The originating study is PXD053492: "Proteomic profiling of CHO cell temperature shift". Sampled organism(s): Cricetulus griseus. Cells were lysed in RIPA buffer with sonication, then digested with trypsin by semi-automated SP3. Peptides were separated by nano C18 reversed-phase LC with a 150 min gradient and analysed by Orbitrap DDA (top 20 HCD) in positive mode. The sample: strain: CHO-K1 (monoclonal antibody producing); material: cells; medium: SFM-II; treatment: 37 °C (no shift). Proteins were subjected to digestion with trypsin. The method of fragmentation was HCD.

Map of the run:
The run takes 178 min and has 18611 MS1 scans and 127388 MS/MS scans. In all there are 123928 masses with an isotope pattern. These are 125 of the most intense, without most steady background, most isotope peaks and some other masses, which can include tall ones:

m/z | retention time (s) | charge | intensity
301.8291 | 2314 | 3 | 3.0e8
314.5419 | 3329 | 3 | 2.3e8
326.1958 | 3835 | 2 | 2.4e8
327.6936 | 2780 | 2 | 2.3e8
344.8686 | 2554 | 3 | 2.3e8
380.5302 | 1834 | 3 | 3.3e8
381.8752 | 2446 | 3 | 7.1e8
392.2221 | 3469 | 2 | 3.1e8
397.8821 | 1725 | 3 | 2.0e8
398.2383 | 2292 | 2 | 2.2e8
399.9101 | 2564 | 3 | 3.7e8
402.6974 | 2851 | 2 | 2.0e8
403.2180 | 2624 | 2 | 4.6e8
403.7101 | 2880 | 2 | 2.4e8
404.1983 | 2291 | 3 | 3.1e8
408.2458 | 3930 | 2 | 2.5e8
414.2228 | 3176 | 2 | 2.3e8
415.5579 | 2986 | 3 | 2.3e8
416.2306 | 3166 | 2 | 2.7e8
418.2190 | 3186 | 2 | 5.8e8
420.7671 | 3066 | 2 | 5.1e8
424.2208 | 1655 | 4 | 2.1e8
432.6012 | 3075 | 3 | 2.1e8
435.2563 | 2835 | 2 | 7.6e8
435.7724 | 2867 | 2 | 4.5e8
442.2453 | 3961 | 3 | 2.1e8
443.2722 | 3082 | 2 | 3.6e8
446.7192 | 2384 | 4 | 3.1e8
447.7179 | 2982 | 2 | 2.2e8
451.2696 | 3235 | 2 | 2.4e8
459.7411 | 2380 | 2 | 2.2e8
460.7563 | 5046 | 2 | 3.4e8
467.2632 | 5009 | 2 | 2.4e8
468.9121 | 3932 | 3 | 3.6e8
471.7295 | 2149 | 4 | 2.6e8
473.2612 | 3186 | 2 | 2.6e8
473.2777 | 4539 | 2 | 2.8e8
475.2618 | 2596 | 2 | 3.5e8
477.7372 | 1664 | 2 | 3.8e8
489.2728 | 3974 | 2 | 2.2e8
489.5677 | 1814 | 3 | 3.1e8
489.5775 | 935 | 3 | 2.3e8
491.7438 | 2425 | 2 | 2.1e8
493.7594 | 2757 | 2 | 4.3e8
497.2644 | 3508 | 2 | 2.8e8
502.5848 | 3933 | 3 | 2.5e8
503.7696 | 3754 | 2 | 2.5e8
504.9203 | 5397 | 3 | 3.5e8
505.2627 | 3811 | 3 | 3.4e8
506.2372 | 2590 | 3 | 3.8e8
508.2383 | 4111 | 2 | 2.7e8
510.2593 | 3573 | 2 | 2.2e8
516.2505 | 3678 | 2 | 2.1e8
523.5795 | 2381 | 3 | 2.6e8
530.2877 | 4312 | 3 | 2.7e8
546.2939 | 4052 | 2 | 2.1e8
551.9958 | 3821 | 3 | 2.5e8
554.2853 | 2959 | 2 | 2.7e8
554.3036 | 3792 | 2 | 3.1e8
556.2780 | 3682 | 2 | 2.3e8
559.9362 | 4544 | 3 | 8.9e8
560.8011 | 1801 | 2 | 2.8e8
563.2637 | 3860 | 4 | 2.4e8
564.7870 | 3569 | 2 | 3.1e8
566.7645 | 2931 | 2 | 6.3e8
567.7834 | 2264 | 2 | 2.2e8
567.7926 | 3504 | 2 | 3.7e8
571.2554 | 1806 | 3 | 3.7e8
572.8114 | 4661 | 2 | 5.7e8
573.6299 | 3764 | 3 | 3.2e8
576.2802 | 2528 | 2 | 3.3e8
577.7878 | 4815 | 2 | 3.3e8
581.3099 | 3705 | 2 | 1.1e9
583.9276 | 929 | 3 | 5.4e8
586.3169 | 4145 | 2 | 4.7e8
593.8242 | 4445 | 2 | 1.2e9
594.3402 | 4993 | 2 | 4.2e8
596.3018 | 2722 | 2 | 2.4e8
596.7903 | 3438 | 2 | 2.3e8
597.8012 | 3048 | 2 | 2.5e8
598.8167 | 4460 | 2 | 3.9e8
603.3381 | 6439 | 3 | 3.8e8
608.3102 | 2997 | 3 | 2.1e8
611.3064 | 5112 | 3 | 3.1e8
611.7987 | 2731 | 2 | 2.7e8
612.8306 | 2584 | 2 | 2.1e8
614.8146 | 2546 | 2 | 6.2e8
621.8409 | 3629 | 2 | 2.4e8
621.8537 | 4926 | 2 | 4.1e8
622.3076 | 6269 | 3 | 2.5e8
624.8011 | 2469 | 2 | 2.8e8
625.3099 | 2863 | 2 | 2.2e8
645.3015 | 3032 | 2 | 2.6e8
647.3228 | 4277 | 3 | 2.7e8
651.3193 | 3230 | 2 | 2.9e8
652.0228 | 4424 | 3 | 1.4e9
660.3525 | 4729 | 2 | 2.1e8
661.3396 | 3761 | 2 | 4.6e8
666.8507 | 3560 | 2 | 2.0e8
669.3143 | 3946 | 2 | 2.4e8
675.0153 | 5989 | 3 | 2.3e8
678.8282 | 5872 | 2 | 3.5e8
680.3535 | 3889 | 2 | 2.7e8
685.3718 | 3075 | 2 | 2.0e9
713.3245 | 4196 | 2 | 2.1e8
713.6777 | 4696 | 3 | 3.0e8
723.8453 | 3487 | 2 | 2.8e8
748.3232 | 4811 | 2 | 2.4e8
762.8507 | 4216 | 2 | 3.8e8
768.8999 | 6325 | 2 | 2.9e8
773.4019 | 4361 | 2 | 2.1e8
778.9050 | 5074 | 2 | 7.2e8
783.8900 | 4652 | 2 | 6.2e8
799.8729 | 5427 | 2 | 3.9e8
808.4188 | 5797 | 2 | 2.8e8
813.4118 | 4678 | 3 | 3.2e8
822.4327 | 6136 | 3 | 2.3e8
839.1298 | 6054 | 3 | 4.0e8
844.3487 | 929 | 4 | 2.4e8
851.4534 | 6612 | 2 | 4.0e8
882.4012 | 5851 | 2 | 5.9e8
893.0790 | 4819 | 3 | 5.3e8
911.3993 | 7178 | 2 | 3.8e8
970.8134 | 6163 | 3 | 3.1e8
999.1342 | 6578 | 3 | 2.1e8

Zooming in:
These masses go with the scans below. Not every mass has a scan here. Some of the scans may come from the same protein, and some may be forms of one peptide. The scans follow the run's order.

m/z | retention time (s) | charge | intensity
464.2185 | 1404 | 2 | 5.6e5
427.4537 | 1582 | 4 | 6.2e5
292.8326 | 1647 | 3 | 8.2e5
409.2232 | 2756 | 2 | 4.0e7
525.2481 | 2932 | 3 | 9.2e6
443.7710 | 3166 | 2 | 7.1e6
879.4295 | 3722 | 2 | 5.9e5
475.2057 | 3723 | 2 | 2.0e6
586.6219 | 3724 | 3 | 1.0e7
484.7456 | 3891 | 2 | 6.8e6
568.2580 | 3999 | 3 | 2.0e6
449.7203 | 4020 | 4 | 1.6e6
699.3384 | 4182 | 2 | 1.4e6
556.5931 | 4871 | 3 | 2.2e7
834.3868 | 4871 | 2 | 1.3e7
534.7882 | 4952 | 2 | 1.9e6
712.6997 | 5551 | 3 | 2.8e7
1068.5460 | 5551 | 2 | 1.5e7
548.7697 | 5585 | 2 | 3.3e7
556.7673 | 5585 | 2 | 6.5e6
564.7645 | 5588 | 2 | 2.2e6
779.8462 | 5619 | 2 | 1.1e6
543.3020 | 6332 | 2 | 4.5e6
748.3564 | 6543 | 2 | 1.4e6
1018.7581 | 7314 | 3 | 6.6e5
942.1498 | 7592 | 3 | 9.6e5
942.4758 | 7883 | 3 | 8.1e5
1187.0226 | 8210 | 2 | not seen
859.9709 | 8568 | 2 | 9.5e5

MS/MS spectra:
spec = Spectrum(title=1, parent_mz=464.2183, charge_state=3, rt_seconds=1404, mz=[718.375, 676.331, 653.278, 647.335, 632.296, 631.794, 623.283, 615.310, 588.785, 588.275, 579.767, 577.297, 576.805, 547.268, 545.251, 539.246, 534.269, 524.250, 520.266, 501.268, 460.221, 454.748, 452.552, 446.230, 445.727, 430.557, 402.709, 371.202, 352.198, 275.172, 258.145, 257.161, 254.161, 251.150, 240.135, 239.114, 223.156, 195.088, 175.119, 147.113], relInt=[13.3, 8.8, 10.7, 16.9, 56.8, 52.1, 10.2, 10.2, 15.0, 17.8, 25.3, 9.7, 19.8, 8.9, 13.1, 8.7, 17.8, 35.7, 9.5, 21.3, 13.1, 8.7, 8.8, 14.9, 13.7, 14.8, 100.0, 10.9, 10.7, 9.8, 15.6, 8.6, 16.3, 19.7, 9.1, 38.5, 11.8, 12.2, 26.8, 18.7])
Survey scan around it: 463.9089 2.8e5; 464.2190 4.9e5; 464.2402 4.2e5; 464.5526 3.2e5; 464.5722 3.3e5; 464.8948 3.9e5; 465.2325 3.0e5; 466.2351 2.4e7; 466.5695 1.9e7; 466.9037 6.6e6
Fragment matches: 175.12 [y1 +R]; 402.71 [y6^2]; 460.22 [y7^2 +D]; 524.25 [y8^2 +Q]; 588.28 [y9^2 +Q]; 631.79 [y10^2 +S]; 579.77 [y9-NH3^2]; 623.28 [y10-NH3^2]; 632.30 [y10^2 M+1]
Potential peptides:
1) GASQQDPNRFDR: 0.98
Protein: Transient receptor potential cation channel subfamily V member 2 (Trpv2, A0A8C2MCB2)

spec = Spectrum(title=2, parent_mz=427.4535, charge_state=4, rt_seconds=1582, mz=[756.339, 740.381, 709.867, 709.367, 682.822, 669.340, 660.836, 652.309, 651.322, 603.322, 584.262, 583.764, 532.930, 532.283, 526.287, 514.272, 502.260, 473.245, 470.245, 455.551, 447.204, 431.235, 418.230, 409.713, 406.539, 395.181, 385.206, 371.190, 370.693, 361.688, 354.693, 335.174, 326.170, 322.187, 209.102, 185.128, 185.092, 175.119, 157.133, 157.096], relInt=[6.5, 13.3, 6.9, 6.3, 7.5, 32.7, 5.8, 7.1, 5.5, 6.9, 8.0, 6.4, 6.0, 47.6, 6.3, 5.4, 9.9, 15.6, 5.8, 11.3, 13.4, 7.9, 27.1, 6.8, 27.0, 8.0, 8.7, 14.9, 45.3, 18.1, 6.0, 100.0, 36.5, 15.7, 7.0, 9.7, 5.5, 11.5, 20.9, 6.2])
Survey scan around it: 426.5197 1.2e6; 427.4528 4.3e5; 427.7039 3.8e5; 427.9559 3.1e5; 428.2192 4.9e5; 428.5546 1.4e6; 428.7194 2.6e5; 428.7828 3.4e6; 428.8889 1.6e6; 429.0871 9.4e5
Fragment matches: 175.12 [y1 +R]; 470.25 [y4 +HAS]; 756.34 [y7 +GND]; 447.20 [y8^2 +H]; 682.82 [y12^2]; 455.55 [y12^3]; 185.09 [b2 +PS]; 157.10 [a2]
Potential peptides:
1) PSSAPQFVHGNDHASR: 0.70
Protein: Guanine nucleotide-binding protein-like 3-like protein (H671_xg20642, A0A061HUT7), if the peptide is right

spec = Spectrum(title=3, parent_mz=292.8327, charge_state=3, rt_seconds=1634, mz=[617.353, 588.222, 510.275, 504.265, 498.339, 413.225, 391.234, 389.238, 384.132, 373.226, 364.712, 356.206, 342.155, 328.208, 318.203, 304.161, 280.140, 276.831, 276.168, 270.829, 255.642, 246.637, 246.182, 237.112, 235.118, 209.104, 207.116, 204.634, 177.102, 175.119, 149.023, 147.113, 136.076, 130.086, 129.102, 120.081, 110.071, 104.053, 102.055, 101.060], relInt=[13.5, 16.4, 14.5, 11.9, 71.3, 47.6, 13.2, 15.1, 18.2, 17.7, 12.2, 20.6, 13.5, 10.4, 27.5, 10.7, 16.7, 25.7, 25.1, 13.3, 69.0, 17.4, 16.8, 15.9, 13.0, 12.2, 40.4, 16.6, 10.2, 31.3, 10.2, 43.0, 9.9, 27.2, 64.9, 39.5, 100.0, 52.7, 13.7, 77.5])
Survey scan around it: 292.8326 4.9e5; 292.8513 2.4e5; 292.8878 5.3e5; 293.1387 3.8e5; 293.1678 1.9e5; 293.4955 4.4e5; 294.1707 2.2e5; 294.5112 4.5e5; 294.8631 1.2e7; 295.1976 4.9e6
Fragment matches: 147.11 [y1 +K]; 246.18 [y2 +V]; 504.27 [y4 +EE]; 617.35 [y5 +I]; 373.23 [b3 +MKI]; 129.10 [y1-H2O]; 130.09 [y1-NH3]; 364.71 [y6-NH3^2]; 102.06 [imm. E]; 104.05 [imm. M]
Potential peptides:
1) MKIEEVK: 0.95
Protein: RuvB-like helicase (Ruvbl1, G3HIC5)

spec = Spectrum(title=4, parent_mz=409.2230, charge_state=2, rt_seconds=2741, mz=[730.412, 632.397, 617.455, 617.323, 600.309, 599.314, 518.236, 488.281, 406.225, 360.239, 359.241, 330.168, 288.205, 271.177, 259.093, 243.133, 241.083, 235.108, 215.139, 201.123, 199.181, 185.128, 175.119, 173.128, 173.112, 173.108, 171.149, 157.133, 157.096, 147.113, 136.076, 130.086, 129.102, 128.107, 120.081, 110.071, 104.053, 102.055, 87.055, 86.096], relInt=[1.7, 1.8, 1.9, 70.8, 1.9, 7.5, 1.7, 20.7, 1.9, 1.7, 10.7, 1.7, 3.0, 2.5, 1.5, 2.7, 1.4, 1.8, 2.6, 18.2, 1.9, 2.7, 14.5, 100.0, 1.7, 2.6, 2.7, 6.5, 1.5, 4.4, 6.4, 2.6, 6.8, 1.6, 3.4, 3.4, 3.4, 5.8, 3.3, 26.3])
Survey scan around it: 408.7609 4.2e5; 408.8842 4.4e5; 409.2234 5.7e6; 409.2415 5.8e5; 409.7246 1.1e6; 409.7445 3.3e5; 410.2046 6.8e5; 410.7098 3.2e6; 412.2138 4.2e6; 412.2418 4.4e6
Fragment matches: 175.12 [y1 +R]; 288.21 [y2 +L]; 359.24 [y3 +A]; 488.28 [y4 +E]; 617.32 [y5 +E]; 730.41 [y6 +L]; 201.12 [b2 +SL]; 330.17 [b3 +E]; 271.18 [y2-NH3]; 599.31 [y5-H2O]; 600.31 [y5-NH3]; 173.13 [a2]; 157.13 [internal AL-CO]; 185.13 [internal AL]; 215.14 [internal LE-CO]; 241.08 [internal EE-H2O]; 243.13 [internal LE]; 259.09 [internal EE]; 86.10 [imm. L/I]; 102.06 [imm. E]
Potential peptides:
1) SLEEALR: 0.70
2) SLEEAIR: 0.30
The sequence fits with Ile and with Leu.
Protein: Prostaglandin reductase 1 (Ptgr1, A0A8C2LI73)

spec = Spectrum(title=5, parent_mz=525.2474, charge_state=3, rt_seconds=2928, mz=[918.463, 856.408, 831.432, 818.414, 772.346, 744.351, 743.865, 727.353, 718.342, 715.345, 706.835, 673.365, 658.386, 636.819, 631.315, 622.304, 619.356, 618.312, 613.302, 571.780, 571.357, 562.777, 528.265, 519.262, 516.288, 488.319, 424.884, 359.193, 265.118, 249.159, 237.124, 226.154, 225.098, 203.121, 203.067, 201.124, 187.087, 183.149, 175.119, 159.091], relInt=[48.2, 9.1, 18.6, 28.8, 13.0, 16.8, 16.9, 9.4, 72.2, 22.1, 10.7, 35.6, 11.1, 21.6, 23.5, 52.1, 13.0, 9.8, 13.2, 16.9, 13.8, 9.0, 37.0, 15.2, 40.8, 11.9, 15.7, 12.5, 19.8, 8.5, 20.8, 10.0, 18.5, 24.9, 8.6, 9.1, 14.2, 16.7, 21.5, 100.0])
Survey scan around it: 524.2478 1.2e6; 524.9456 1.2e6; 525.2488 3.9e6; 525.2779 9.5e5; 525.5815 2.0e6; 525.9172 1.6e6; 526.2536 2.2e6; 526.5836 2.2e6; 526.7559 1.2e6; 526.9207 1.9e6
Fragment matches: 175.12 [y1 +R]; 516.29 [y5]; 631.32 [y6 +D]; 718.34 [y7 +S]; 831.43 [y8 +I]; 918.46 [y9 +S]; 528.27 [y10^2 +H]; 571.78 [y11^2 +S]; 622.30 [y12^2 +T]; 715.35 [y13^2 +W]; 613.30 [y6-H2O]; 519.26 [y10-H2O^2]; 562.78 [y11-H2O^2]; 706.84 [y13-NH3^2]; 201.12 [internal SI]; 203.07 [internal SD]; 225.10 [internal SH]; 159.09 [imm. W]
Potential peptides:
1) SGWTSHSISDGNGLR: 0.99
Protein: Prostaglandin reductase 1 (Ptgr1, A0A8C2LI73)

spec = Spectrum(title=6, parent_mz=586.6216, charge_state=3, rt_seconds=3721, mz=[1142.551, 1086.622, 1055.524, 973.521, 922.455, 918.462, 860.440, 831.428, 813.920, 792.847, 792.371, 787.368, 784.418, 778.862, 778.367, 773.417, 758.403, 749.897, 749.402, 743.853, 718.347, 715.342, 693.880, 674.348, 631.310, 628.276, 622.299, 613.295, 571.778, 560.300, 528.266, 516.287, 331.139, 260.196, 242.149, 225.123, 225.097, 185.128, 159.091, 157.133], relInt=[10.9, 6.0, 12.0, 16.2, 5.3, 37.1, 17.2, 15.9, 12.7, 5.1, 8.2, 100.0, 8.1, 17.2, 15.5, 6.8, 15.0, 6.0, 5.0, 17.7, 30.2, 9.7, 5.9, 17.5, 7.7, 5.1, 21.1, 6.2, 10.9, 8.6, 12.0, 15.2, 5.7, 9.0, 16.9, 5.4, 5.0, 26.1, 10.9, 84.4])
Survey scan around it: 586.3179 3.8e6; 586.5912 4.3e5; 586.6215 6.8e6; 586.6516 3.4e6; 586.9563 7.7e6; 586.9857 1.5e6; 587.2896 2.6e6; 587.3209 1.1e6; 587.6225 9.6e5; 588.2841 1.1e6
Against scan 5, the neutral mass is about 184.12 Da heavier. Shared peaks include that scan's y6, y7, y8, y9, y10^2, y11^2, y12^2 and y13^2.
Fragment matches: 516.29 [y5]; 631.31 [y6 +D]; 718.35 [y7 +S]; 831.43 [y8 +I]; 918.46 [y9 +S]; 1055.52 [y10 +H]; 528.27 [y10^2]; 1142.55 [y11 +S]; 571.78 [y11^2]; 622.30 [y12^2 +T]; 715.34 [y13^2 +W]; 743.85 [y14^2 +G]; 787.37 [y15^2 +S]; 185.13 [b2 +AL]; 792.37 [b16^2]; 778.37 [y15-H2O^2]; 778.86 [y15-NH3^2]; 157.13 [a2]; 225.10 [internal SH]; 331.14 [internal SGW]; 159.09 [imm. W]
Potential peptides:
1) ALSGWTSHSISDGNGLR: 0.99
Protein: Prostaglandin reductase 1 (Ptgr1, A0A8C2LI73)

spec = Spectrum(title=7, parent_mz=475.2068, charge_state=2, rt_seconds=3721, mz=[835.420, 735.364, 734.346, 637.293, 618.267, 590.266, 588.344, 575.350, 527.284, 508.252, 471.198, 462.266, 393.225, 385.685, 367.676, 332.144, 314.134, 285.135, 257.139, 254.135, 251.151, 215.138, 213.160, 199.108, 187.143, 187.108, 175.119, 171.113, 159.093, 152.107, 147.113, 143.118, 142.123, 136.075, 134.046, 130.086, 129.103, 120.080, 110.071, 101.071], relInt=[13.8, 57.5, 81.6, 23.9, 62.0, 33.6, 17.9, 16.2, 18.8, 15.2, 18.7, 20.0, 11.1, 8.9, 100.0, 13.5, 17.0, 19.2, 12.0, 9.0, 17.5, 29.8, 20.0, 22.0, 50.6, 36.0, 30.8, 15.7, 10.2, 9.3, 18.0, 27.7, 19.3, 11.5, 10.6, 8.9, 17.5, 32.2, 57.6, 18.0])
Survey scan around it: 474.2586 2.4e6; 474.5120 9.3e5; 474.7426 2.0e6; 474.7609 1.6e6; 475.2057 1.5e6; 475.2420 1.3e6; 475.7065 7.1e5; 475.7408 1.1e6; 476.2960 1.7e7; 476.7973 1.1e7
Fragment matches: 134.05 [y1 +D]; 332.14 [y3 +PT]; 285.14 [b2 +HF]; 471.20 [b4 +EG]; 618.27 [b5 +F]; 314.13 [y3-H2O]; 257.14 [a2]; 110.07 [imm. H]; 120.08 [imm. F]
Potential peptides:
1) HFEGFPTD: 0.95
Protein: Prostaglandin reductase 1 (Ptgr1, A0A8C2LI73)

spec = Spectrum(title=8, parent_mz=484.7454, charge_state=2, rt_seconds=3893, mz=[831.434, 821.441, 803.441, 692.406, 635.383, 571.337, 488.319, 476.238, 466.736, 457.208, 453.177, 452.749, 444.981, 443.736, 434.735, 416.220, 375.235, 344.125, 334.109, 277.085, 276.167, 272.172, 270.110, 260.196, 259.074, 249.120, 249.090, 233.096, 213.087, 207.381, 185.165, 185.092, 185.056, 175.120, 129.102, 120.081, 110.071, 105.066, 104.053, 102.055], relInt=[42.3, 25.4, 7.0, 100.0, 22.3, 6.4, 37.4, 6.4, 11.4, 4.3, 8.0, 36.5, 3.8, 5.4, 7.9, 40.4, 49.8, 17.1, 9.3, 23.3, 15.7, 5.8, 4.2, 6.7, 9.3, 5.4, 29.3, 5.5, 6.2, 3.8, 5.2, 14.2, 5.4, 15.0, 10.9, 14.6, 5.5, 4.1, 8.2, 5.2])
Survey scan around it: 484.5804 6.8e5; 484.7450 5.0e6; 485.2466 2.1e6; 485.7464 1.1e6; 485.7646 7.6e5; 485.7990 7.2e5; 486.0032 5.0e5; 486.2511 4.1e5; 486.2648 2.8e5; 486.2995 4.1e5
Fragment matches: 175.12 [y1 +R]; 276.17 [y2 +T]; 375.24 [y3 +V]; 488.32 [y4 +I]; 635.38 [y5 +F]; 692.41 [y6 +G]; 821.44 [y7 +E]; 277.09 [b2 +M[Oxidation]E]; 334.11 [b3 +G]; 803.44 [y7-H2O]; 213.09 [b2-CH4SO]; 259.07 [b2-H2O]; 270.11 [b3-CH4SO]; 249.09 [a2]; 452.75 [p-CH4SO^2]; 476.24 [p-NH3^2]; 102.06 [imm. E]; 104.05 [imm. M]; 120.08 [imm. F]
Potential peptides:
1) M[Oxidation]EGFIVTR: 0.99
Protein: Prostaglandin reductase 1 (Ptgr1, A0A8C2LI73)

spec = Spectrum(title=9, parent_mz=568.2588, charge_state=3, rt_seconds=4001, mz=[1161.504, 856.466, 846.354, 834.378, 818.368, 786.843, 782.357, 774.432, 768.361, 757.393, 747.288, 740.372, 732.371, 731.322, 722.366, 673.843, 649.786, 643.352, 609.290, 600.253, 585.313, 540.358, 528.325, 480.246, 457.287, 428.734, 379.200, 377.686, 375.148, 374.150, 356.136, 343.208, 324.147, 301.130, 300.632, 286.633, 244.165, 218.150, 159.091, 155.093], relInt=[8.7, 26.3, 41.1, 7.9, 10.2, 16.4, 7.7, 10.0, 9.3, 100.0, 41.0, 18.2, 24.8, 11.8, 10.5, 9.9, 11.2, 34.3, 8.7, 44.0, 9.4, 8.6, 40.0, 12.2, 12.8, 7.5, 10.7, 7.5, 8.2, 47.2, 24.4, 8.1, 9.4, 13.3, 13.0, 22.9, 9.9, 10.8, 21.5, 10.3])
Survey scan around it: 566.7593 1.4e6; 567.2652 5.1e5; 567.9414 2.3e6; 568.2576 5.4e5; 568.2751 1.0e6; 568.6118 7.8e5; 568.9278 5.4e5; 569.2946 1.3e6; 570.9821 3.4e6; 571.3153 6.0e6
Fragment matches: 480.25 [y4]; 609.29 [y5 +E]; 722.37 [y6 +L]; 1161.50 [y9 +EYM[Oxidation]]; 649.79 [y10^2 +H]; 731.32 [y11^2 +Y]; 834.38 [b6]; 786.84 [y12-NH3^2]
Potential peptides:
1) IQYHEYM[Oxidation]LEGFEK: 0.90
Protein: Prostaglandin reductase 1 (Ptgr1, A0A8C2LI73)

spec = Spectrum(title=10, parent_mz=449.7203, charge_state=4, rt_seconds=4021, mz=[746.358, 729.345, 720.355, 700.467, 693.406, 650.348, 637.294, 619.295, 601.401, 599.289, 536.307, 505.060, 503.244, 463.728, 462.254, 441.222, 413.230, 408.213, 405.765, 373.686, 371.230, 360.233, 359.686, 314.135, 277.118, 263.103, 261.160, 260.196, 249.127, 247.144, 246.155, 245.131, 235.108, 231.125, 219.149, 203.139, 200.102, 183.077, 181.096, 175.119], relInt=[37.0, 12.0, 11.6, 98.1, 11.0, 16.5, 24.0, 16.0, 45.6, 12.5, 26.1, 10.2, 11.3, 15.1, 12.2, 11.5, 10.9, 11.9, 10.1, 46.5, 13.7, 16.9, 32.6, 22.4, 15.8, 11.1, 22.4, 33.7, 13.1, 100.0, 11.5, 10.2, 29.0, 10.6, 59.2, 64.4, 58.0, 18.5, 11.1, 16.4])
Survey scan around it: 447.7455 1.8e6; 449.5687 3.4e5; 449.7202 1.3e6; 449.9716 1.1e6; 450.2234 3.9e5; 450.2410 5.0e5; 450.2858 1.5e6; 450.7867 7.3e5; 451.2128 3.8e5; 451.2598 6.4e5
Fragment matches: 260.20 [y2 +LK]; 536.31 [y4 +FE]; 650.35 [y5 +N]; 413.23 [b3 +KHF]; 599.29 [b5 +EG]; 746.36 [b6 +F]; 373.69 [b6^2]; 371.23 [y3-H2O]; 720.36 [y6-NH3]; 619.30 [y11-NH3^2]; 463.73 [b8-H2O^2]; 314.14 [internal PTD]
Potential peptides:
1) KHFEGFPTDSNFELK: 0.90
Protein: Prostaglandin reductase 1 (Ptgr1, A0A8C2LI73)

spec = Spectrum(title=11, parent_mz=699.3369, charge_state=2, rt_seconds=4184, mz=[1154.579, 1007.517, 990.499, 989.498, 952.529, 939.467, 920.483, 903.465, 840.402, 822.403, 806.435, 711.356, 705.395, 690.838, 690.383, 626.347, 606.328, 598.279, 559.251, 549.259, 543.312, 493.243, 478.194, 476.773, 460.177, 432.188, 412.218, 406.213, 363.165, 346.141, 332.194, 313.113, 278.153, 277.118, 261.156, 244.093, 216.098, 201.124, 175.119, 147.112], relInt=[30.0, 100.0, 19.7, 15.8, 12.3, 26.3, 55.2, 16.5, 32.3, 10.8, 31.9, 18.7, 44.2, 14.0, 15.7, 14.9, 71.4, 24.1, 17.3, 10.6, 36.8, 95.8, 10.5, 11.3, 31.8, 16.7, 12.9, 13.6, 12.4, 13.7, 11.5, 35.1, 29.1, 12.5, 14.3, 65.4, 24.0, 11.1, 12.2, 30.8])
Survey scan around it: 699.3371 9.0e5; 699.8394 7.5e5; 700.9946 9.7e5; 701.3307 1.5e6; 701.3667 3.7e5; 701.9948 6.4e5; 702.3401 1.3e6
Fragment matches: 147.11 [y1 +K]; 278.15 [y2 +M]; 406.21 [y3 +Q]; 493.24 [y4 +S]; 606.33 [y5 +I]; 705.40 [y6 +V]; 806.44 [y7 +T]; 920.48 [y8 +N]; 1007.52 [y9 +S]; 1154.58 [y10 +F]; 244.09 [b3 +GGE]; 478.19 [b5 +FS]; 903.47 [y8-NH3]; 989.50 [y9-H2O]; 990.50 [y9-NH3]; 460.18 [b5-H2O]; 216.10 [a3]; 201.12 [internal TV]; 277.12 [internal EF]
Potential peptides:
1) GGEFSNTVISQMK: 0.99
Protein: Prostaglandin reductase 1 (Ptgr1, A0A8C2LI73)

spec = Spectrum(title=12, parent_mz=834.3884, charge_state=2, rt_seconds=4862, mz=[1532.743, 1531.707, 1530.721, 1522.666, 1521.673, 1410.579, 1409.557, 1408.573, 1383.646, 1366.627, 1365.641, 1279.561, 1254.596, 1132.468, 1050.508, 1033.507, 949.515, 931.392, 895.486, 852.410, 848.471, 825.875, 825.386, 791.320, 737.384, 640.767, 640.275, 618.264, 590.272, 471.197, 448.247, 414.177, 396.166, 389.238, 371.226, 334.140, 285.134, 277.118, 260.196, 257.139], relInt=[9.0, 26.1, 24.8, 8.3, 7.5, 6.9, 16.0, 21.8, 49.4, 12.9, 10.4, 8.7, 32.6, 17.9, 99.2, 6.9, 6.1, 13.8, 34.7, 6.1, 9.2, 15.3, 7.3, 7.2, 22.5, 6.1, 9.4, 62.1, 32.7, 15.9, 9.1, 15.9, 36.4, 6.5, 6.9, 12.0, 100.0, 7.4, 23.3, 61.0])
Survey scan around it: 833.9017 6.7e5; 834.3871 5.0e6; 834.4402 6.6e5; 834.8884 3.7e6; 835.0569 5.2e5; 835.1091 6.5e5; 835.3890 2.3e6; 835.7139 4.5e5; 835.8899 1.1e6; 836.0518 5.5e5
Compared with scan 10, the neutral mass is about 128.09 Da lighter. The peaks in common include that scan's y2. Shifted by that mass: that scan's b3 to 285.13 (b2 here), b5 to 471.20 (b4 here), b6 to 618.26 (b5 here).
Fragment matches: 260.20 [y2 +LK]; 389.24 [y3 +E]; 737.38 [y6 +SNF]; 852.41 [y7 +D]; 1050.51 [y9 +PT]; 1254.60 [y11 +GF]; 1383.65 [y12 +E]; 1530.72 [y13 +F]; 285.13 [b2 +HF]; 414.18 [b3 +E]; 471.20 [b4 +G]; 618.26 [b5 +F]; 931.39 [b8 +PTD]; 1132.47 [b10 +SN]; 640.28 [b11^2 +F]; 1408.57 [b12 +E]; 1521.67 [b13 +L]; 371.23 [y3-H2O]; 1365.64 [y12-H2O]; 1366.63 [y12-NH3]; 396.17 [b3-H2O]; 257.14 [a2]; 590.27 [a5]; 825.39 [p-H2O^2]; 825.88 [p-NH3^2]; 277.12 [internal FE]; 334.14 [internal FEG]; 1522.67 [b13 M+1]
Potential peptides:
1) HFEGFPTDSNFELK: 0.99
Protein: Prostaglandin reductase 1 (Ptgr1, A0A8C2LI73)

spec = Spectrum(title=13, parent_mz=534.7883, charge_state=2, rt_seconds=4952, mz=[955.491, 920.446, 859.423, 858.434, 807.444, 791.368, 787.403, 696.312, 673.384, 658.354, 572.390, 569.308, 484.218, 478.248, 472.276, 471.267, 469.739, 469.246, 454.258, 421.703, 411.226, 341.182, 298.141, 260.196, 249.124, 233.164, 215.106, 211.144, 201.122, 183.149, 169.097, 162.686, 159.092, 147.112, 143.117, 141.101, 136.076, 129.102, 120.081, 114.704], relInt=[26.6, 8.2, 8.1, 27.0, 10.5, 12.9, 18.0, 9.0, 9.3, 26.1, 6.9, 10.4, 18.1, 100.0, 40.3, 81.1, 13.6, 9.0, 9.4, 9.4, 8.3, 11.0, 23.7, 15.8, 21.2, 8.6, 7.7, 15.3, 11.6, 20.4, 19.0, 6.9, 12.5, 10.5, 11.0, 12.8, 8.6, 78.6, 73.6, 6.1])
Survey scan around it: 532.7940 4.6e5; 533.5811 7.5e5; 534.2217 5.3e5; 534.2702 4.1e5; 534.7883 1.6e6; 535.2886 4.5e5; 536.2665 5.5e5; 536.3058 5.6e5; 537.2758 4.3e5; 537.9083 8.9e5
Fragment matches: 260.20 [y2 +KL]; 472.28 [y4 +PD]; 658.35 [y5 +W]; 787.40 [y6 +E]; 858.43 [y7 +A]; 955.49 [y8 +P]; 478.25 [y8^2]; 211.14 [b2 +LP]; 411.23 [b4 +AE]; 469.25 [b8^2]; 469.74 [y8-NH3^2]; 791.37 [b7-H2O]; 920.45 [b8-NH3]; 183.15 [a2]; 141.10 [internal PA-CO]; 169.10 [internal PA]; 298.14 [internal PAE]; 341.18 [internal PDK]; 484.22 [internal PAEW]; 159.09 [imm. W]
Potential peptides:
1) LPAEWPDKL: 0.99
Protein: Prostaglandin reductase 1 (Ptgr1, A0A8C2LI73)

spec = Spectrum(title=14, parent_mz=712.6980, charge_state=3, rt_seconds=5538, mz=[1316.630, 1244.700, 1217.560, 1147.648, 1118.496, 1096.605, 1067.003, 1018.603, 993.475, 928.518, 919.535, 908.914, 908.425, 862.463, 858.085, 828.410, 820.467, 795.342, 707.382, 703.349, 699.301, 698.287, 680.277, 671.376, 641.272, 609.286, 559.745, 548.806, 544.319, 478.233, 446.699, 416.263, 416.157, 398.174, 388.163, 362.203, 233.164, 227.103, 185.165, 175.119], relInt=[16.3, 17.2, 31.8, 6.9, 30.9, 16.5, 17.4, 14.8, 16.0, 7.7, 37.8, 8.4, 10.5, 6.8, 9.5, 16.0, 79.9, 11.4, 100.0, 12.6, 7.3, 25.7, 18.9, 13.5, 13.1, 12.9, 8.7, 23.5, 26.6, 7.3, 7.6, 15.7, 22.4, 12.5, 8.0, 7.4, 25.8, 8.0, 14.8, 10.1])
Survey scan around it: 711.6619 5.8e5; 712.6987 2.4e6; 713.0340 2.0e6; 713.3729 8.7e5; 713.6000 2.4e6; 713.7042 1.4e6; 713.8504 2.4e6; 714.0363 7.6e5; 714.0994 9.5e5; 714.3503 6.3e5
Fragment matches: 175.12 [y1 +R]; 416.26 [y3 +QL]; 544.32 [y4 +Q]; 707.38 [y5 +Y]; 820.47 [y6 +I]; 919.54 [y7 +V]; 1018.60 [y8 +V]; 1147.65 [y9 +E]; 1244.70 [y10 +P]; 671.38 [y11^2 +P]; 416.16 [b4]; 641.27 [b6 +PQ]; 698.29 [b7 +G]; 795.34 [b8 +P]; 1118.50 [b11 +PPE]; 1217.56 [b12 +V]; 1316.63 [b13 +V]; 680.28 [b7-H2O]; 388.16 [a4]; 227.10 [internal PE]
Potential peptides:
1) TGPC[Carbamidomethyl]PQGPPPEVVIYQQLR: 0.99
Protein: Prostaglandin reductase 1 (Ptgr1, A0A8C2LI73)

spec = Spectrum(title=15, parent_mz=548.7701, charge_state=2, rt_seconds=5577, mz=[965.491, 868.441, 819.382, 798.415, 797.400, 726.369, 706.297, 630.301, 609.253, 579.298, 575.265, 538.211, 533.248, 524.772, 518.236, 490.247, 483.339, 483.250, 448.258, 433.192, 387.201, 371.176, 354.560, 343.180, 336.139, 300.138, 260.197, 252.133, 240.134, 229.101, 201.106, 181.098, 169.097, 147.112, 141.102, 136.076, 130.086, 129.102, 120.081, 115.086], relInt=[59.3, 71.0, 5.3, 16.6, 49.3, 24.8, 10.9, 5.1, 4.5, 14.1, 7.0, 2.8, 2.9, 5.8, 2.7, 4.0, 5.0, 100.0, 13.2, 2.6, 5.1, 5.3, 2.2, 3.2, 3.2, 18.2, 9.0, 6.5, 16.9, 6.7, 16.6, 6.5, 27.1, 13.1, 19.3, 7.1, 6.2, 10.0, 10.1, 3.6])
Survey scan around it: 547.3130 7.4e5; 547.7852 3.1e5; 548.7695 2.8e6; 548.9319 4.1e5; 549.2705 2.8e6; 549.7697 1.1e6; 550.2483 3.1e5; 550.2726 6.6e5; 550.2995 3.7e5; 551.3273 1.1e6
Fragment matches: 147.11 [y1 +K]; 260.20 [y2 +L]; 448.26 [y4 +GM]; 579.30 [y5 +M]; 726.37 [y6 +F]; 797.40 [y7 +A]; 868.44 [y8 +A]; 965.49 [y9 +P]; 483.25 [y9^2]; 229.10 [b2 +MP]; 300.14 [b3 +A]; 371.18 [b4 +A]; 518.24 [b5 +F]; 706.30 [b7 +MG]; 129.10 [y1-H2O]; 130.09 [y1-NH3]; 201.11 [a2]; 343.18 [a4]; 490.25 [a5]; 141.10 [internal PA-CO]; 169.10 [internal PA]; 240.13 [internal PAA]; 336.14 [internal FMG]; 387.20 [internal PAAF]; 433.19 [internal MGML]; 575.27 [internal PAAFMG]; 120.08 [imm. F]
Potential peptides:
1) MPAAFMGMLK: 0.99
Protein: Prostaglandin reductase 1 (Ptgr1, A0A8C2LI73)

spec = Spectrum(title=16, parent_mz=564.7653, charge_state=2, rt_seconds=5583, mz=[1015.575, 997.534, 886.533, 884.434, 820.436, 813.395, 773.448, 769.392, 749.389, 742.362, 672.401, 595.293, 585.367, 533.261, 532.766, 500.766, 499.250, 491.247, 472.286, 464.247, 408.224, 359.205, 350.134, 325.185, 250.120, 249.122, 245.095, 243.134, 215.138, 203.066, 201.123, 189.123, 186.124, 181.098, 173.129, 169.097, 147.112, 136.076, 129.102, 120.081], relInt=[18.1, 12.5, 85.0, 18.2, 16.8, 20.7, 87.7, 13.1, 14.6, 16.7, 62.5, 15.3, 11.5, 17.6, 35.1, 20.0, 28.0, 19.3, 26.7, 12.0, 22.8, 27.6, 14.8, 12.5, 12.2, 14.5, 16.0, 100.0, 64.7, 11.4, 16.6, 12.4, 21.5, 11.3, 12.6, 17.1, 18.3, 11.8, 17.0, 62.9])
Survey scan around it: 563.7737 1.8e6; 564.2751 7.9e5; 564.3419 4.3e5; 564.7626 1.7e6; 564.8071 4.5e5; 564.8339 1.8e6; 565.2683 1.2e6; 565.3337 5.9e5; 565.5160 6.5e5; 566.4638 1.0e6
Fragment matches: 147.11 [y1 +K]; 595.29 [y5]; 742.36 [y6 +F]; 813.40 [y7 +A]; 884.43 [y8 +A]; 491.25 [y9^2 +P]; 245.10 [b2 +M[Oxidation]P]; 129.10 [y1-H2O]; 820.44 [y8-CH4SO]; 181.10 [b2-CH4SO]; 532.77 [p-CH4SO^2]; 120.08 [imm. F]
Potential peptides:
1) M[Oxidation]PAAFMGM[Oxidation]LK: 0.95
Protein: Prostaglandin reductase 1 (Ptgr1, A0A8C2LI73)
Probably mixed in: IEITSLLPSR (2+), giving 243.13 [b2]; 359.21 [y3]; 472.29 [y4]; 585.37 [y5]; 672.40 [y6]; 773.45 [y7]; 886.53 [y8]; 1015.58 [y9]

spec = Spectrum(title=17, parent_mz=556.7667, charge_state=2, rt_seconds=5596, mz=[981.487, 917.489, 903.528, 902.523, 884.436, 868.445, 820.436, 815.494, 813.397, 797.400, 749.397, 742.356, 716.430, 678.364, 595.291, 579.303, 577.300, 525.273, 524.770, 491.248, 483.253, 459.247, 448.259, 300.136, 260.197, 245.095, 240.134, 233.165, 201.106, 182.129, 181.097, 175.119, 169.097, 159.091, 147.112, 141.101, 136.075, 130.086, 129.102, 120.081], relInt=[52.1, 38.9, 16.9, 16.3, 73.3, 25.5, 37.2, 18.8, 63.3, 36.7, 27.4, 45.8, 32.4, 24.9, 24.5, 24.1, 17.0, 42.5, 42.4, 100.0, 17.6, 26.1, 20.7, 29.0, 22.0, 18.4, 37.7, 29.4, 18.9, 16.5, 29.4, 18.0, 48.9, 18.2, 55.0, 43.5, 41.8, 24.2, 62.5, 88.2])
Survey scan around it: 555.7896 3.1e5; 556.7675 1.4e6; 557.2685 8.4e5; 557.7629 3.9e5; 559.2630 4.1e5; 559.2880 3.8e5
Relative to scan 16, this peptide measures about 16.00 Da lighter. The peaks in common include that scan's y1, y5, y6, y7, y8 and y9^2.
Fragment matches: 147.11 [y1 +K]; 260.20 [y2 +L]; 448.26 [y4 +GM]; 595.29 [y5 +M[Oxidation]]; 742.36 [y6 +F]; 813.40 [y7 +A]; 884.44 [y8 +A]; 981.49 [y9 +P]; 491.25 [y9^2]; 300.14 [b3 +MPA]; 129.10 [y1-H2O]; 130.09 [y1-NH3]; 678.36 [y6-CH4SO]; 749.40 [y7-CH4SO]; 820.44 [y8-CH4SO]; 917.49 [y9-CH4SO]; 459.25 [y9-CH4SO^2]; 201.11 [a2]; 524.77 [p-CH4SO^2]; 141.10 [internal PA-CO]; 169.10 [internal PA]; 240.13 [internal PAA]; 120.08 [imm. F]; 525.27 [p-CH4SO^2 M+1]
Potential peptides:
1) MPAAFM[Oxidation]GMLK: 0.95
Protein: Prostaglandin reductase 1 (Ptgr1, A0A8C2LI73)

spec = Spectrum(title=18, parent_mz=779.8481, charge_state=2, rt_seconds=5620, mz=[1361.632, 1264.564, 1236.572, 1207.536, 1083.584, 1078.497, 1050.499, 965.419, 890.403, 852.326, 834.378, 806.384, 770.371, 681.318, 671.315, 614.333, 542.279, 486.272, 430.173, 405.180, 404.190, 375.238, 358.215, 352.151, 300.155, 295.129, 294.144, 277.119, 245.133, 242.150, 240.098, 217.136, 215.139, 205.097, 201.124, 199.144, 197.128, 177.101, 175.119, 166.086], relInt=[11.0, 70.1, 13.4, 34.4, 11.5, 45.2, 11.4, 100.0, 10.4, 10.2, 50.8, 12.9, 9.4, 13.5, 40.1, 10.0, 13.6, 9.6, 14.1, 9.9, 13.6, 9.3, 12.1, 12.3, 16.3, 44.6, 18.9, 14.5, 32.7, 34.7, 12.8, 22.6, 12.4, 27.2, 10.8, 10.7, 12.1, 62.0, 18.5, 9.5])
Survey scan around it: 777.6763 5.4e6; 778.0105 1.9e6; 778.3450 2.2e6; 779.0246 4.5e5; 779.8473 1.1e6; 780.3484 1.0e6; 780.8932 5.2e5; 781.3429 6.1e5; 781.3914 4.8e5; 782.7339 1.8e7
Fragment matches: 295.13 [y2 +FE]; 352.15 [y3 +G]; 242.15 [b2 +IQ]; 671.32 [b5 +YHE]; 834.38 [b6 +Y]; 965.42 [b7 +M]; 1078.50 [b8 +L]; 1207.54 [b9 +E]; 1264.56 [b10 +G]; 277.12 [y2-H2O]; 806.38 [a6]; 1236.57 [a10]; 177.10 [internal GF-CO]; 205.10 [internal GF]; 217.14 [internal ML-CO]; 245.13 [internal ML]; 300.16 [internal LEG]; 430.17 [internal YHE]
Potential peptides:
1) IQYHEYMLEGFE: 0.99
Protein: Prostaglandin reductase 1 (Ptgr1, A0A8C2LI73)

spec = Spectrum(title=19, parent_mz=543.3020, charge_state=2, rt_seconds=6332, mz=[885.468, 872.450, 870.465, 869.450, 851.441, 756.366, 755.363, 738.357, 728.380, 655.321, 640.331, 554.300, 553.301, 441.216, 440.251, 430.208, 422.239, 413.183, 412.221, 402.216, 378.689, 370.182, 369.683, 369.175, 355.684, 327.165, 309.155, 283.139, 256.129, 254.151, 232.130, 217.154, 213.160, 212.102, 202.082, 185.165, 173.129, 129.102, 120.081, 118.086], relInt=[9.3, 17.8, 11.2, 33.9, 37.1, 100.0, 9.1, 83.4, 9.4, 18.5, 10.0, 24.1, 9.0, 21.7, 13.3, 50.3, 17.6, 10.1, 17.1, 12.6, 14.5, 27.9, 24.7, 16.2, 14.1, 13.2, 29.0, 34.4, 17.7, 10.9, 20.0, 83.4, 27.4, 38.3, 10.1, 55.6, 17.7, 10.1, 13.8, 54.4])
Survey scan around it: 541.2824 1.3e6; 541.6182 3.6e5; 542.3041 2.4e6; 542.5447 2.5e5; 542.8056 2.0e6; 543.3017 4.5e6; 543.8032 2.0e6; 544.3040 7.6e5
Fragment matches: 118.09 [y1 +V]; 217.15 [y2 +V]; 212.10 [b2 +NP]; 283.14 [b3 +A]; 430.21 [b4 +F]; 655.32 [b7 +PAG]; 756.37 [b8 +T]; 869.45 [b9 +I]; 413.18 [b4-NH3]; 738.36 [b8-H2O]; 851.44 [b9-H2O]; 402.22 [a4]; 185.17 [internal IV-CO]; 213.16 [internal IV]; 327.17 [internal PAGT]; 440.25 [internal PAGTI]; 120.08 [imm. F]
Potential peptides:
1) NPAFPAGTIVV: 0.99
Protein: Prostaglandin reductase 1 (Ptgr1, A0A8C2LI73)

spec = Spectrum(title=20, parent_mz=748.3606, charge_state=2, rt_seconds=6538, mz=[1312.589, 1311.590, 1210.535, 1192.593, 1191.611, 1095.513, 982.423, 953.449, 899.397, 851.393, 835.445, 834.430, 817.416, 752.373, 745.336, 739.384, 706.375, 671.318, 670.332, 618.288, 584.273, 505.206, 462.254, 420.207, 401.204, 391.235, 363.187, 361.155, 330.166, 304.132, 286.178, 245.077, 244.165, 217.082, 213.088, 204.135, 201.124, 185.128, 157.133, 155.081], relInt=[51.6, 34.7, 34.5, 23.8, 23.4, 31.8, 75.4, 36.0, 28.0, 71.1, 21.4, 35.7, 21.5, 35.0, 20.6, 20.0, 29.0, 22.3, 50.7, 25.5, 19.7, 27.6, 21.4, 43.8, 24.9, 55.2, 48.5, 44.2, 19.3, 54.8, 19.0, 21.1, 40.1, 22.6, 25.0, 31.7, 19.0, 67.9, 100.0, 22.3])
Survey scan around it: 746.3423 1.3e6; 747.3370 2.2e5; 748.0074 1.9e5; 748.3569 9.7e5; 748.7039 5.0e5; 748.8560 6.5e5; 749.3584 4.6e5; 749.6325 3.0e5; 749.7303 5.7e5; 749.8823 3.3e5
Fragment matches: 204.14 [y2 +GK]; 420.21 [y4 +SE]; 851.39 [y7 +NW[Dioxidation]V]; 982.42 [y8 +M]; 1095.51 [y9 +L]; 1210.54 [y10 +D]; 1311.59 [y11 +T]; 185.13 [b2 +AL]; 286.18 [b3 +T]; 401.20 [b4 +D]; 157.13 [a2]; 330.17 [internal LTD]; 1312.59 [y11 M+1]
Potential peptides:
1) ALTDLMNW[Dioxidation]VSEGK: 0.85
Protein: Prostaglandin reductase 1 (Ptgr1, A0A8C2LI73)

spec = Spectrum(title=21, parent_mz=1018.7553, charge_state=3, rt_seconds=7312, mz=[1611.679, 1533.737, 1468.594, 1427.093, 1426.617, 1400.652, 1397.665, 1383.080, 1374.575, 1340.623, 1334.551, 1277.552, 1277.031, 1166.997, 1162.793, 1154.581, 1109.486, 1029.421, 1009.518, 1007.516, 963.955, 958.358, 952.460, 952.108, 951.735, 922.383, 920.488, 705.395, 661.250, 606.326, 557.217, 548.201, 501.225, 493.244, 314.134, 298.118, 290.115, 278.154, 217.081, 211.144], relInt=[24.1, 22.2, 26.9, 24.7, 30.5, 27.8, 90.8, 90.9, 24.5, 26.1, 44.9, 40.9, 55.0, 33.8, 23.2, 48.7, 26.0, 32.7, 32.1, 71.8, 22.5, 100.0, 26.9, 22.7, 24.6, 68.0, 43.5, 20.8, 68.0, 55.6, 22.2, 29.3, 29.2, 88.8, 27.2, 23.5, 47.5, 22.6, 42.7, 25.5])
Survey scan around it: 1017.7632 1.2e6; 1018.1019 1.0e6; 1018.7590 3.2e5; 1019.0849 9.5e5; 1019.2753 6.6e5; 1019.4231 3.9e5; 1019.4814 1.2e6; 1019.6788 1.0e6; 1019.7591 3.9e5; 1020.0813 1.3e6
Against scan 11, this peptide measures about 1656.58 Da heavier. The peaks in common include that scan's y2, y4, y5, y6, y8, y9 and y10.
Fragment matches: 278.15 [y2 +MK]; 493.24 [y4 +SQ]; 606.33 [y5 +I]; 705.40 [y6 +V]; 920.49 [y8 +NT]; 1007.52 [y9 +S]; 1154.58 [y10 +F]; 1397.67 [y13 +GGE]; 1109.49 [y19^2]; 1167.00 [y20^2 +D]; 1277.03 [y22^2 +GY]; 1334.55 [y23^2 +D]; 1383.08 [y24^2 +P]; 922.38 [y24^3]; 290.12 [b3 +MAS]; 1374.58 [y24-NH3^2]; 548.20 [internal PDGYD]
Potential peptides:
1) MASPDGYDC[Carbamidomethyl]YFDNVGGEFSNTVISQMK + a sodium ion in place of a proton (+21.982 Da) (site open): 0.90
Protein: Prostaglandin reductase 1 (Ptgr1, A0A8C2LI73)

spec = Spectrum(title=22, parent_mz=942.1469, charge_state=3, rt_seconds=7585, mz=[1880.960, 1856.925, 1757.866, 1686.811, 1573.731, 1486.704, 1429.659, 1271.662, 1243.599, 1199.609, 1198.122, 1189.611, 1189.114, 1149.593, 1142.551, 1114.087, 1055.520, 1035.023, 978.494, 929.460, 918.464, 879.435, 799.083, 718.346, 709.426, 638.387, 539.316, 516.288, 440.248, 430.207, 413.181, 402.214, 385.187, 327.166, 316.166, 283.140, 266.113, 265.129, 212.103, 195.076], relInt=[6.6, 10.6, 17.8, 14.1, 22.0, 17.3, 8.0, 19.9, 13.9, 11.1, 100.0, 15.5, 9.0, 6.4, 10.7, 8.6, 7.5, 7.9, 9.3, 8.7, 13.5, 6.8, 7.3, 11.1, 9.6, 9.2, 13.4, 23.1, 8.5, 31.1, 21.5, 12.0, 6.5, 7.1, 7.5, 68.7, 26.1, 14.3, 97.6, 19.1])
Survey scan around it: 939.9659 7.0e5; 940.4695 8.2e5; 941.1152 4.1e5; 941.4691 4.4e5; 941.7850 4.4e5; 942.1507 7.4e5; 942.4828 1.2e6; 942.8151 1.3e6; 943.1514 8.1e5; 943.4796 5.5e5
Compared with scan 6, this peptide measures about 1066.58 Da heavier. The peaks in common include scan 6's y5, y7, y9, y10 and y11.
Fragment matches: 516.29 [y5]; 316.17 [y6^2 +D]; 718.35 [y7 +S]; 918.46 [y9 +SI]; 1055.52 [y10 +H]; 1142.55 [y11 +S]; 1243.60 [y12 +T]; 1486.70 [y14 +GW]; 1573.73 [y15 +S]; 1686.81 [y16 +L]; 1757.87 [y17 +A]; 879.44 [y17^2]; 1856.93 [y18 +V]; 978.49 [y19^2 +V]; 1114.09 [y22^2 +GTI]; 1149.59 [y23^2 +A]; 1198.12 [y24^2 +P]; 1271.66 [y25^2 +F]; 212.10 [b2 +NP]; 283.14 [b3 +A]; 430.21 [b4 +F]; 1189.11 [y24-H2O^2]; 1189.61 [y24-NH3^2]; 195.08 [b2-NH3]; 265.13 [b3-H2O]; 266.11 [b3-NH3]; 413.18 [b4-NH3]; 402.21 [a4]; 327.17 [internal PAGT]; 440.25 [internal PAGTI]; 539.32 [internal PAGTIV]
Potential peptides:
1) NPAFPAGTIVVALSGWTSHSISDGNGLR: 0.99
Protein: Prostaglandin reductase 1 (Ptgr1, A0A8C2LI73)

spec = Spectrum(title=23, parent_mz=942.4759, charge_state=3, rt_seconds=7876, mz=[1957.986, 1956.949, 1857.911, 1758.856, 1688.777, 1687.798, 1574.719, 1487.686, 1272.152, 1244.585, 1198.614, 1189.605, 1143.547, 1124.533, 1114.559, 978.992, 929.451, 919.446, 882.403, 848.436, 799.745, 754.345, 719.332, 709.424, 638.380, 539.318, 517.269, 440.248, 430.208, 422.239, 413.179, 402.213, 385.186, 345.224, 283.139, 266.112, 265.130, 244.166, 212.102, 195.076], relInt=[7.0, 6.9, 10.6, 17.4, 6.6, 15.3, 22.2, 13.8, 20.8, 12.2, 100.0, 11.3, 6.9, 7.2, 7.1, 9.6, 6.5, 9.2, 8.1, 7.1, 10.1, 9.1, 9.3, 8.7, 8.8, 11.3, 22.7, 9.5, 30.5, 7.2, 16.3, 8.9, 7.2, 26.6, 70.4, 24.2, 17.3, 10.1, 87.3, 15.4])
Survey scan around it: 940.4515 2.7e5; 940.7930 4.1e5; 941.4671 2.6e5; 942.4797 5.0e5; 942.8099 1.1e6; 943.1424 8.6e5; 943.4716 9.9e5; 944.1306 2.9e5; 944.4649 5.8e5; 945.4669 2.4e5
Against scan 22, this peptide measures about 0.99 Da heavier. The peaks in common include that scan's b2, b3 and b4. Moved by the same mass: that scan's y5 to 517.27, y7 to 719.33, y9 to 919.45, y11 to 1143.55, y12 to 1244.59.
Fragment matches: 345.22 [y3 +GLR]; 517.27 [y5 +GN[Deamidated]]; 719.33 [y7 +SD]; 919.45 [y9 +SI]; 1143.55 [y11 +SH]; 1244.59 [y12 +T]; 1487.69 [y14 +GW]; 1574.72 [y15 +S]; 1687.80 [y16 +L]; 1857.91 [y18 +VA]; 929.45 [y18^2]; 978.99 [y19^2 +V]; 1114.56 [y22^2 +GTI]; 1198.61 [y24^2 +PA]; 1272.15 [y25^2 +F]; 848.44 [y25^3]; 212.10 [b2 +NP]; 283.14 [b3 +A]; 430.21 [b4 +F]; 1189.61 [y24-H2O^2]; 195.08 [b2-NH3]; 265.13 [b3-H2O]; 266.11 [b3-NH3]; 413.18 [b4-NH3]; 402.21 [a4]; 440.25 [internal PAGTI]; 539.32 [internal PAGTIV]
Potential peptides:
1) NPAFPAGTIVVALSGWTSHSISDGN[Deamidated]GLR: 0.98
Protein: Prostaglandin reductase 1 (Ptgr1, A0A8C2LI73)

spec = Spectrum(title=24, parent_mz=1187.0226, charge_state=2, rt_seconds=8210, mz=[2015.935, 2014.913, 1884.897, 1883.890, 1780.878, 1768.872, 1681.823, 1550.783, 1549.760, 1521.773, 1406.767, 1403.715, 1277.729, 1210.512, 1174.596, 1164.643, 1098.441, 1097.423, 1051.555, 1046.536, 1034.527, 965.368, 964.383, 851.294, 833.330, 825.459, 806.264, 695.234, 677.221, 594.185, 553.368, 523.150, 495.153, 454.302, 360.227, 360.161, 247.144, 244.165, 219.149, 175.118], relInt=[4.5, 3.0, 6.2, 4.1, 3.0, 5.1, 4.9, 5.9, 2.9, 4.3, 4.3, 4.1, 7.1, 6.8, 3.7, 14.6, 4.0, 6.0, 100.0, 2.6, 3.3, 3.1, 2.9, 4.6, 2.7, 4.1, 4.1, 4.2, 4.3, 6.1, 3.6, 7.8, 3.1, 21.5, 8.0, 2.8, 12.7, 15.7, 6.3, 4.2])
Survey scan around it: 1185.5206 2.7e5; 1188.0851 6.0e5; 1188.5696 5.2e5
Fragment matches: 244.17 [y2 +PK]; 454.30 [y4 +PL]; 553.37 [y5 +V]; 1174.60 [y10]; 1549.76 [y13 +FDL]; 523.15 [b4]; 594.19 [b5 +A]; 695.23 [b6 +T]; 677.22 [b6-H2O]; 806.26 [b7-H2O]; 495.15 [a4]
Potential peptides:
1) C[Pyro-carbamidomethyl]DTYATEFDLEAEEYVPLPK: 0.35
Protein: RuvB-like helicase (Ruvbl1, G3HIC5), if the peptide is right

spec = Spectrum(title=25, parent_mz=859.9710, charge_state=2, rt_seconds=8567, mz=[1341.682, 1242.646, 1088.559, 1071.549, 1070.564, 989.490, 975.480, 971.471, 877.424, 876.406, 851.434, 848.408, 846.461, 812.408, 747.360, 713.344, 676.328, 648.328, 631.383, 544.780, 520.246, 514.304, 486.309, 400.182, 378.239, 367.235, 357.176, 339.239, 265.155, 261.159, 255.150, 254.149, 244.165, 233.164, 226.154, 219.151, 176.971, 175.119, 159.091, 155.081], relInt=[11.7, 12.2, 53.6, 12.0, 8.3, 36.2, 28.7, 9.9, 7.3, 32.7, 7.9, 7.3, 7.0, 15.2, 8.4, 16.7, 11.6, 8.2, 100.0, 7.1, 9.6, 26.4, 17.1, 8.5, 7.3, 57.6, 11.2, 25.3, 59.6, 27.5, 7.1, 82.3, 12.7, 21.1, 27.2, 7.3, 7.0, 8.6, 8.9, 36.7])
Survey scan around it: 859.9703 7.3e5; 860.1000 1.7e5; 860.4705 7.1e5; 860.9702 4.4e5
Fragment matches: 265.16 [y2 +FV]; 378.24 [y3 +L]; 631.38 [y6 +PGV]; 520.25 [b4]; 676.33 [b6 +GV]; 747.36 [b7 +A]; 876.41 [b8 +E]; 989.49 [b9 +L]; 1088.56 [b10 +V]; 1242.65 [b12 +PG]; 1341.68 [b13 +V]; 971.47 [b9-H2O]; 1070.56 [b10-H2O]; 1071.55 [b10-NH3]; 848.41 [a8]; 155.08 [internal PG]; 233.16 [internal LF-CO]; 254.15 [internal VPG]; 261.16 [internal LF]; 357.18 [internal IDQ]; 367.24 [internal LVPG]; 400.18 [internal DQGV]; 514.30 [internal PGVLF]
Potential peptides:
1) YIDQGVAELVPGVLFV: 0.99
Protein: RuvB-like helicase (Ruvbl1, G3HIC5)

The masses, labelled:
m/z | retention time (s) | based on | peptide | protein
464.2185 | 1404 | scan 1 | GASQQDPNRFDR | Trpv2
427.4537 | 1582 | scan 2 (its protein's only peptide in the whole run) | PSSAPQFVHGNDHASR (uncertain) | Guanine nucleotide-binding protein-like 3-like protein (A0A061HUT7), if the peptide is right (rests on one peptide)
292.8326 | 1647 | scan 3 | MKIEEVK | Ruvbl1
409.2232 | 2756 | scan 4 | SLEEALR (I or L uncertain) | Ptgr1
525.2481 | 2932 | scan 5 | SGWTSHSISDGNGLR | Ptgr1
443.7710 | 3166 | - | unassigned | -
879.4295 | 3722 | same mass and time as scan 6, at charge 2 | ALSGWTSHSISDGNGLR | Ptgr1
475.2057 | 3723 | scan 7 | HFEGFPTD | Ptgr1
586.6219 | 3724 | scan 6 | ALSGWTSHSISDGNGLR | Ptgr1
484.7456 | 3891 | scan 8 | M[Oxidation]EGFIVTR | Ptgr1
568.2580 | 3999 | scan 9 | IQYHEYM[Oxidation]LEGFEK | Ptgr1
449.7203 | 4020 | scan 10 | KHFEGFPTDSNFELK | Ptgr1
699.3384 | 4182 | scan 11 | GGEFSNTVISQMK | Ptgr1
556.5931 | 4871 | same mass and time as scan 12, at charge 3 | HFEGFPTDSNFELK | Ptgr1
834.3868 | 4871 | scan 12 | HFEGFPTDSNFELK | Ptgr1
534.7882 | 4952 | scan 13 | LPAEWPDKL | Ptgr1
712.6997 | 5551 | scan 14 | TGPC[Carbamidomethyl]PQGPPPEVVIYQQLR | Ptgr1
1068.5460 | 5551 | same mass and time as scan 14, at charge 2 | TGPC[Carbamidomethyl]PQGPPPEVVIYQQLR | Ptgr1
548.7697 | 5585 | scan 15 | MPAAFMGMLK | Ptgr1
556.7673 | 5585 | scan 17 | MPAAFM[Oxidation]GMLK | Ptgr1
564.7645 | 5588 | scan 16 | M[Oxidation]PAAFMGM[Oxidation]LK | Ptgr1
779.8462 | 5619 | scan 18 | IQYHEYMLEGFE | Ptgr1
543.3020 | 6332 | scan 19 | NPAFPAGTIVV | Ptgr1
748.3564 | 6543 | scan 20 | ALTDLMNW[Dioxidation]VSEGK | Ptgr1
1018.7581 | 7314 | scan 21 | MASPDGYDC[Carbamidomethyl]YFDNVGGEFSNTVISQMK, carrying a sodium ion in place of a proton (+21.982 Da) at an undetermined site | Ptgr1
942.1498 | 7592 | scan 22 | NPAFPAGTIVVALSGWTSHSISDGNGLR | Ptgr1
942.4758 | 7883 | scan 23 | NPAFPAGTIVVALSGWTSHSISDGN[Deamidated]GLR | Ptgr1
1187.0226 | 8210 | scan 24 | C[Pyro-carbamidomethyl]DTYATEFDLEAEEYVPLPK (only a guess) | Ruvbl1, if the peptide is right
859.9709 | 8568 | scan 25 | YIDQGVAELVPGVLFV | Ruvbl1

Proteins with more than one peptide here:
- Scans 3 and 25: 2 peptides of RuvB-like helicase (Ruvbl1, G3HIC5). These scans cover residues 1-7 and 286-301 of its 456 residues. Scan 24 may belong here too.
- Scans 4, 5, 6, 7, 8, 9, 10, 11, 12, 13, 14, 15, 16, 17, 18, 19, 20, 21, 22 and 23: 17 peptides of Prostaglandin reductase 1 (Ptgr1, A0A8C2LI73). These scans cover residues 11-25, 76-103, 105-113, 198-231, 248-274 and 283-318 of its 329 residues.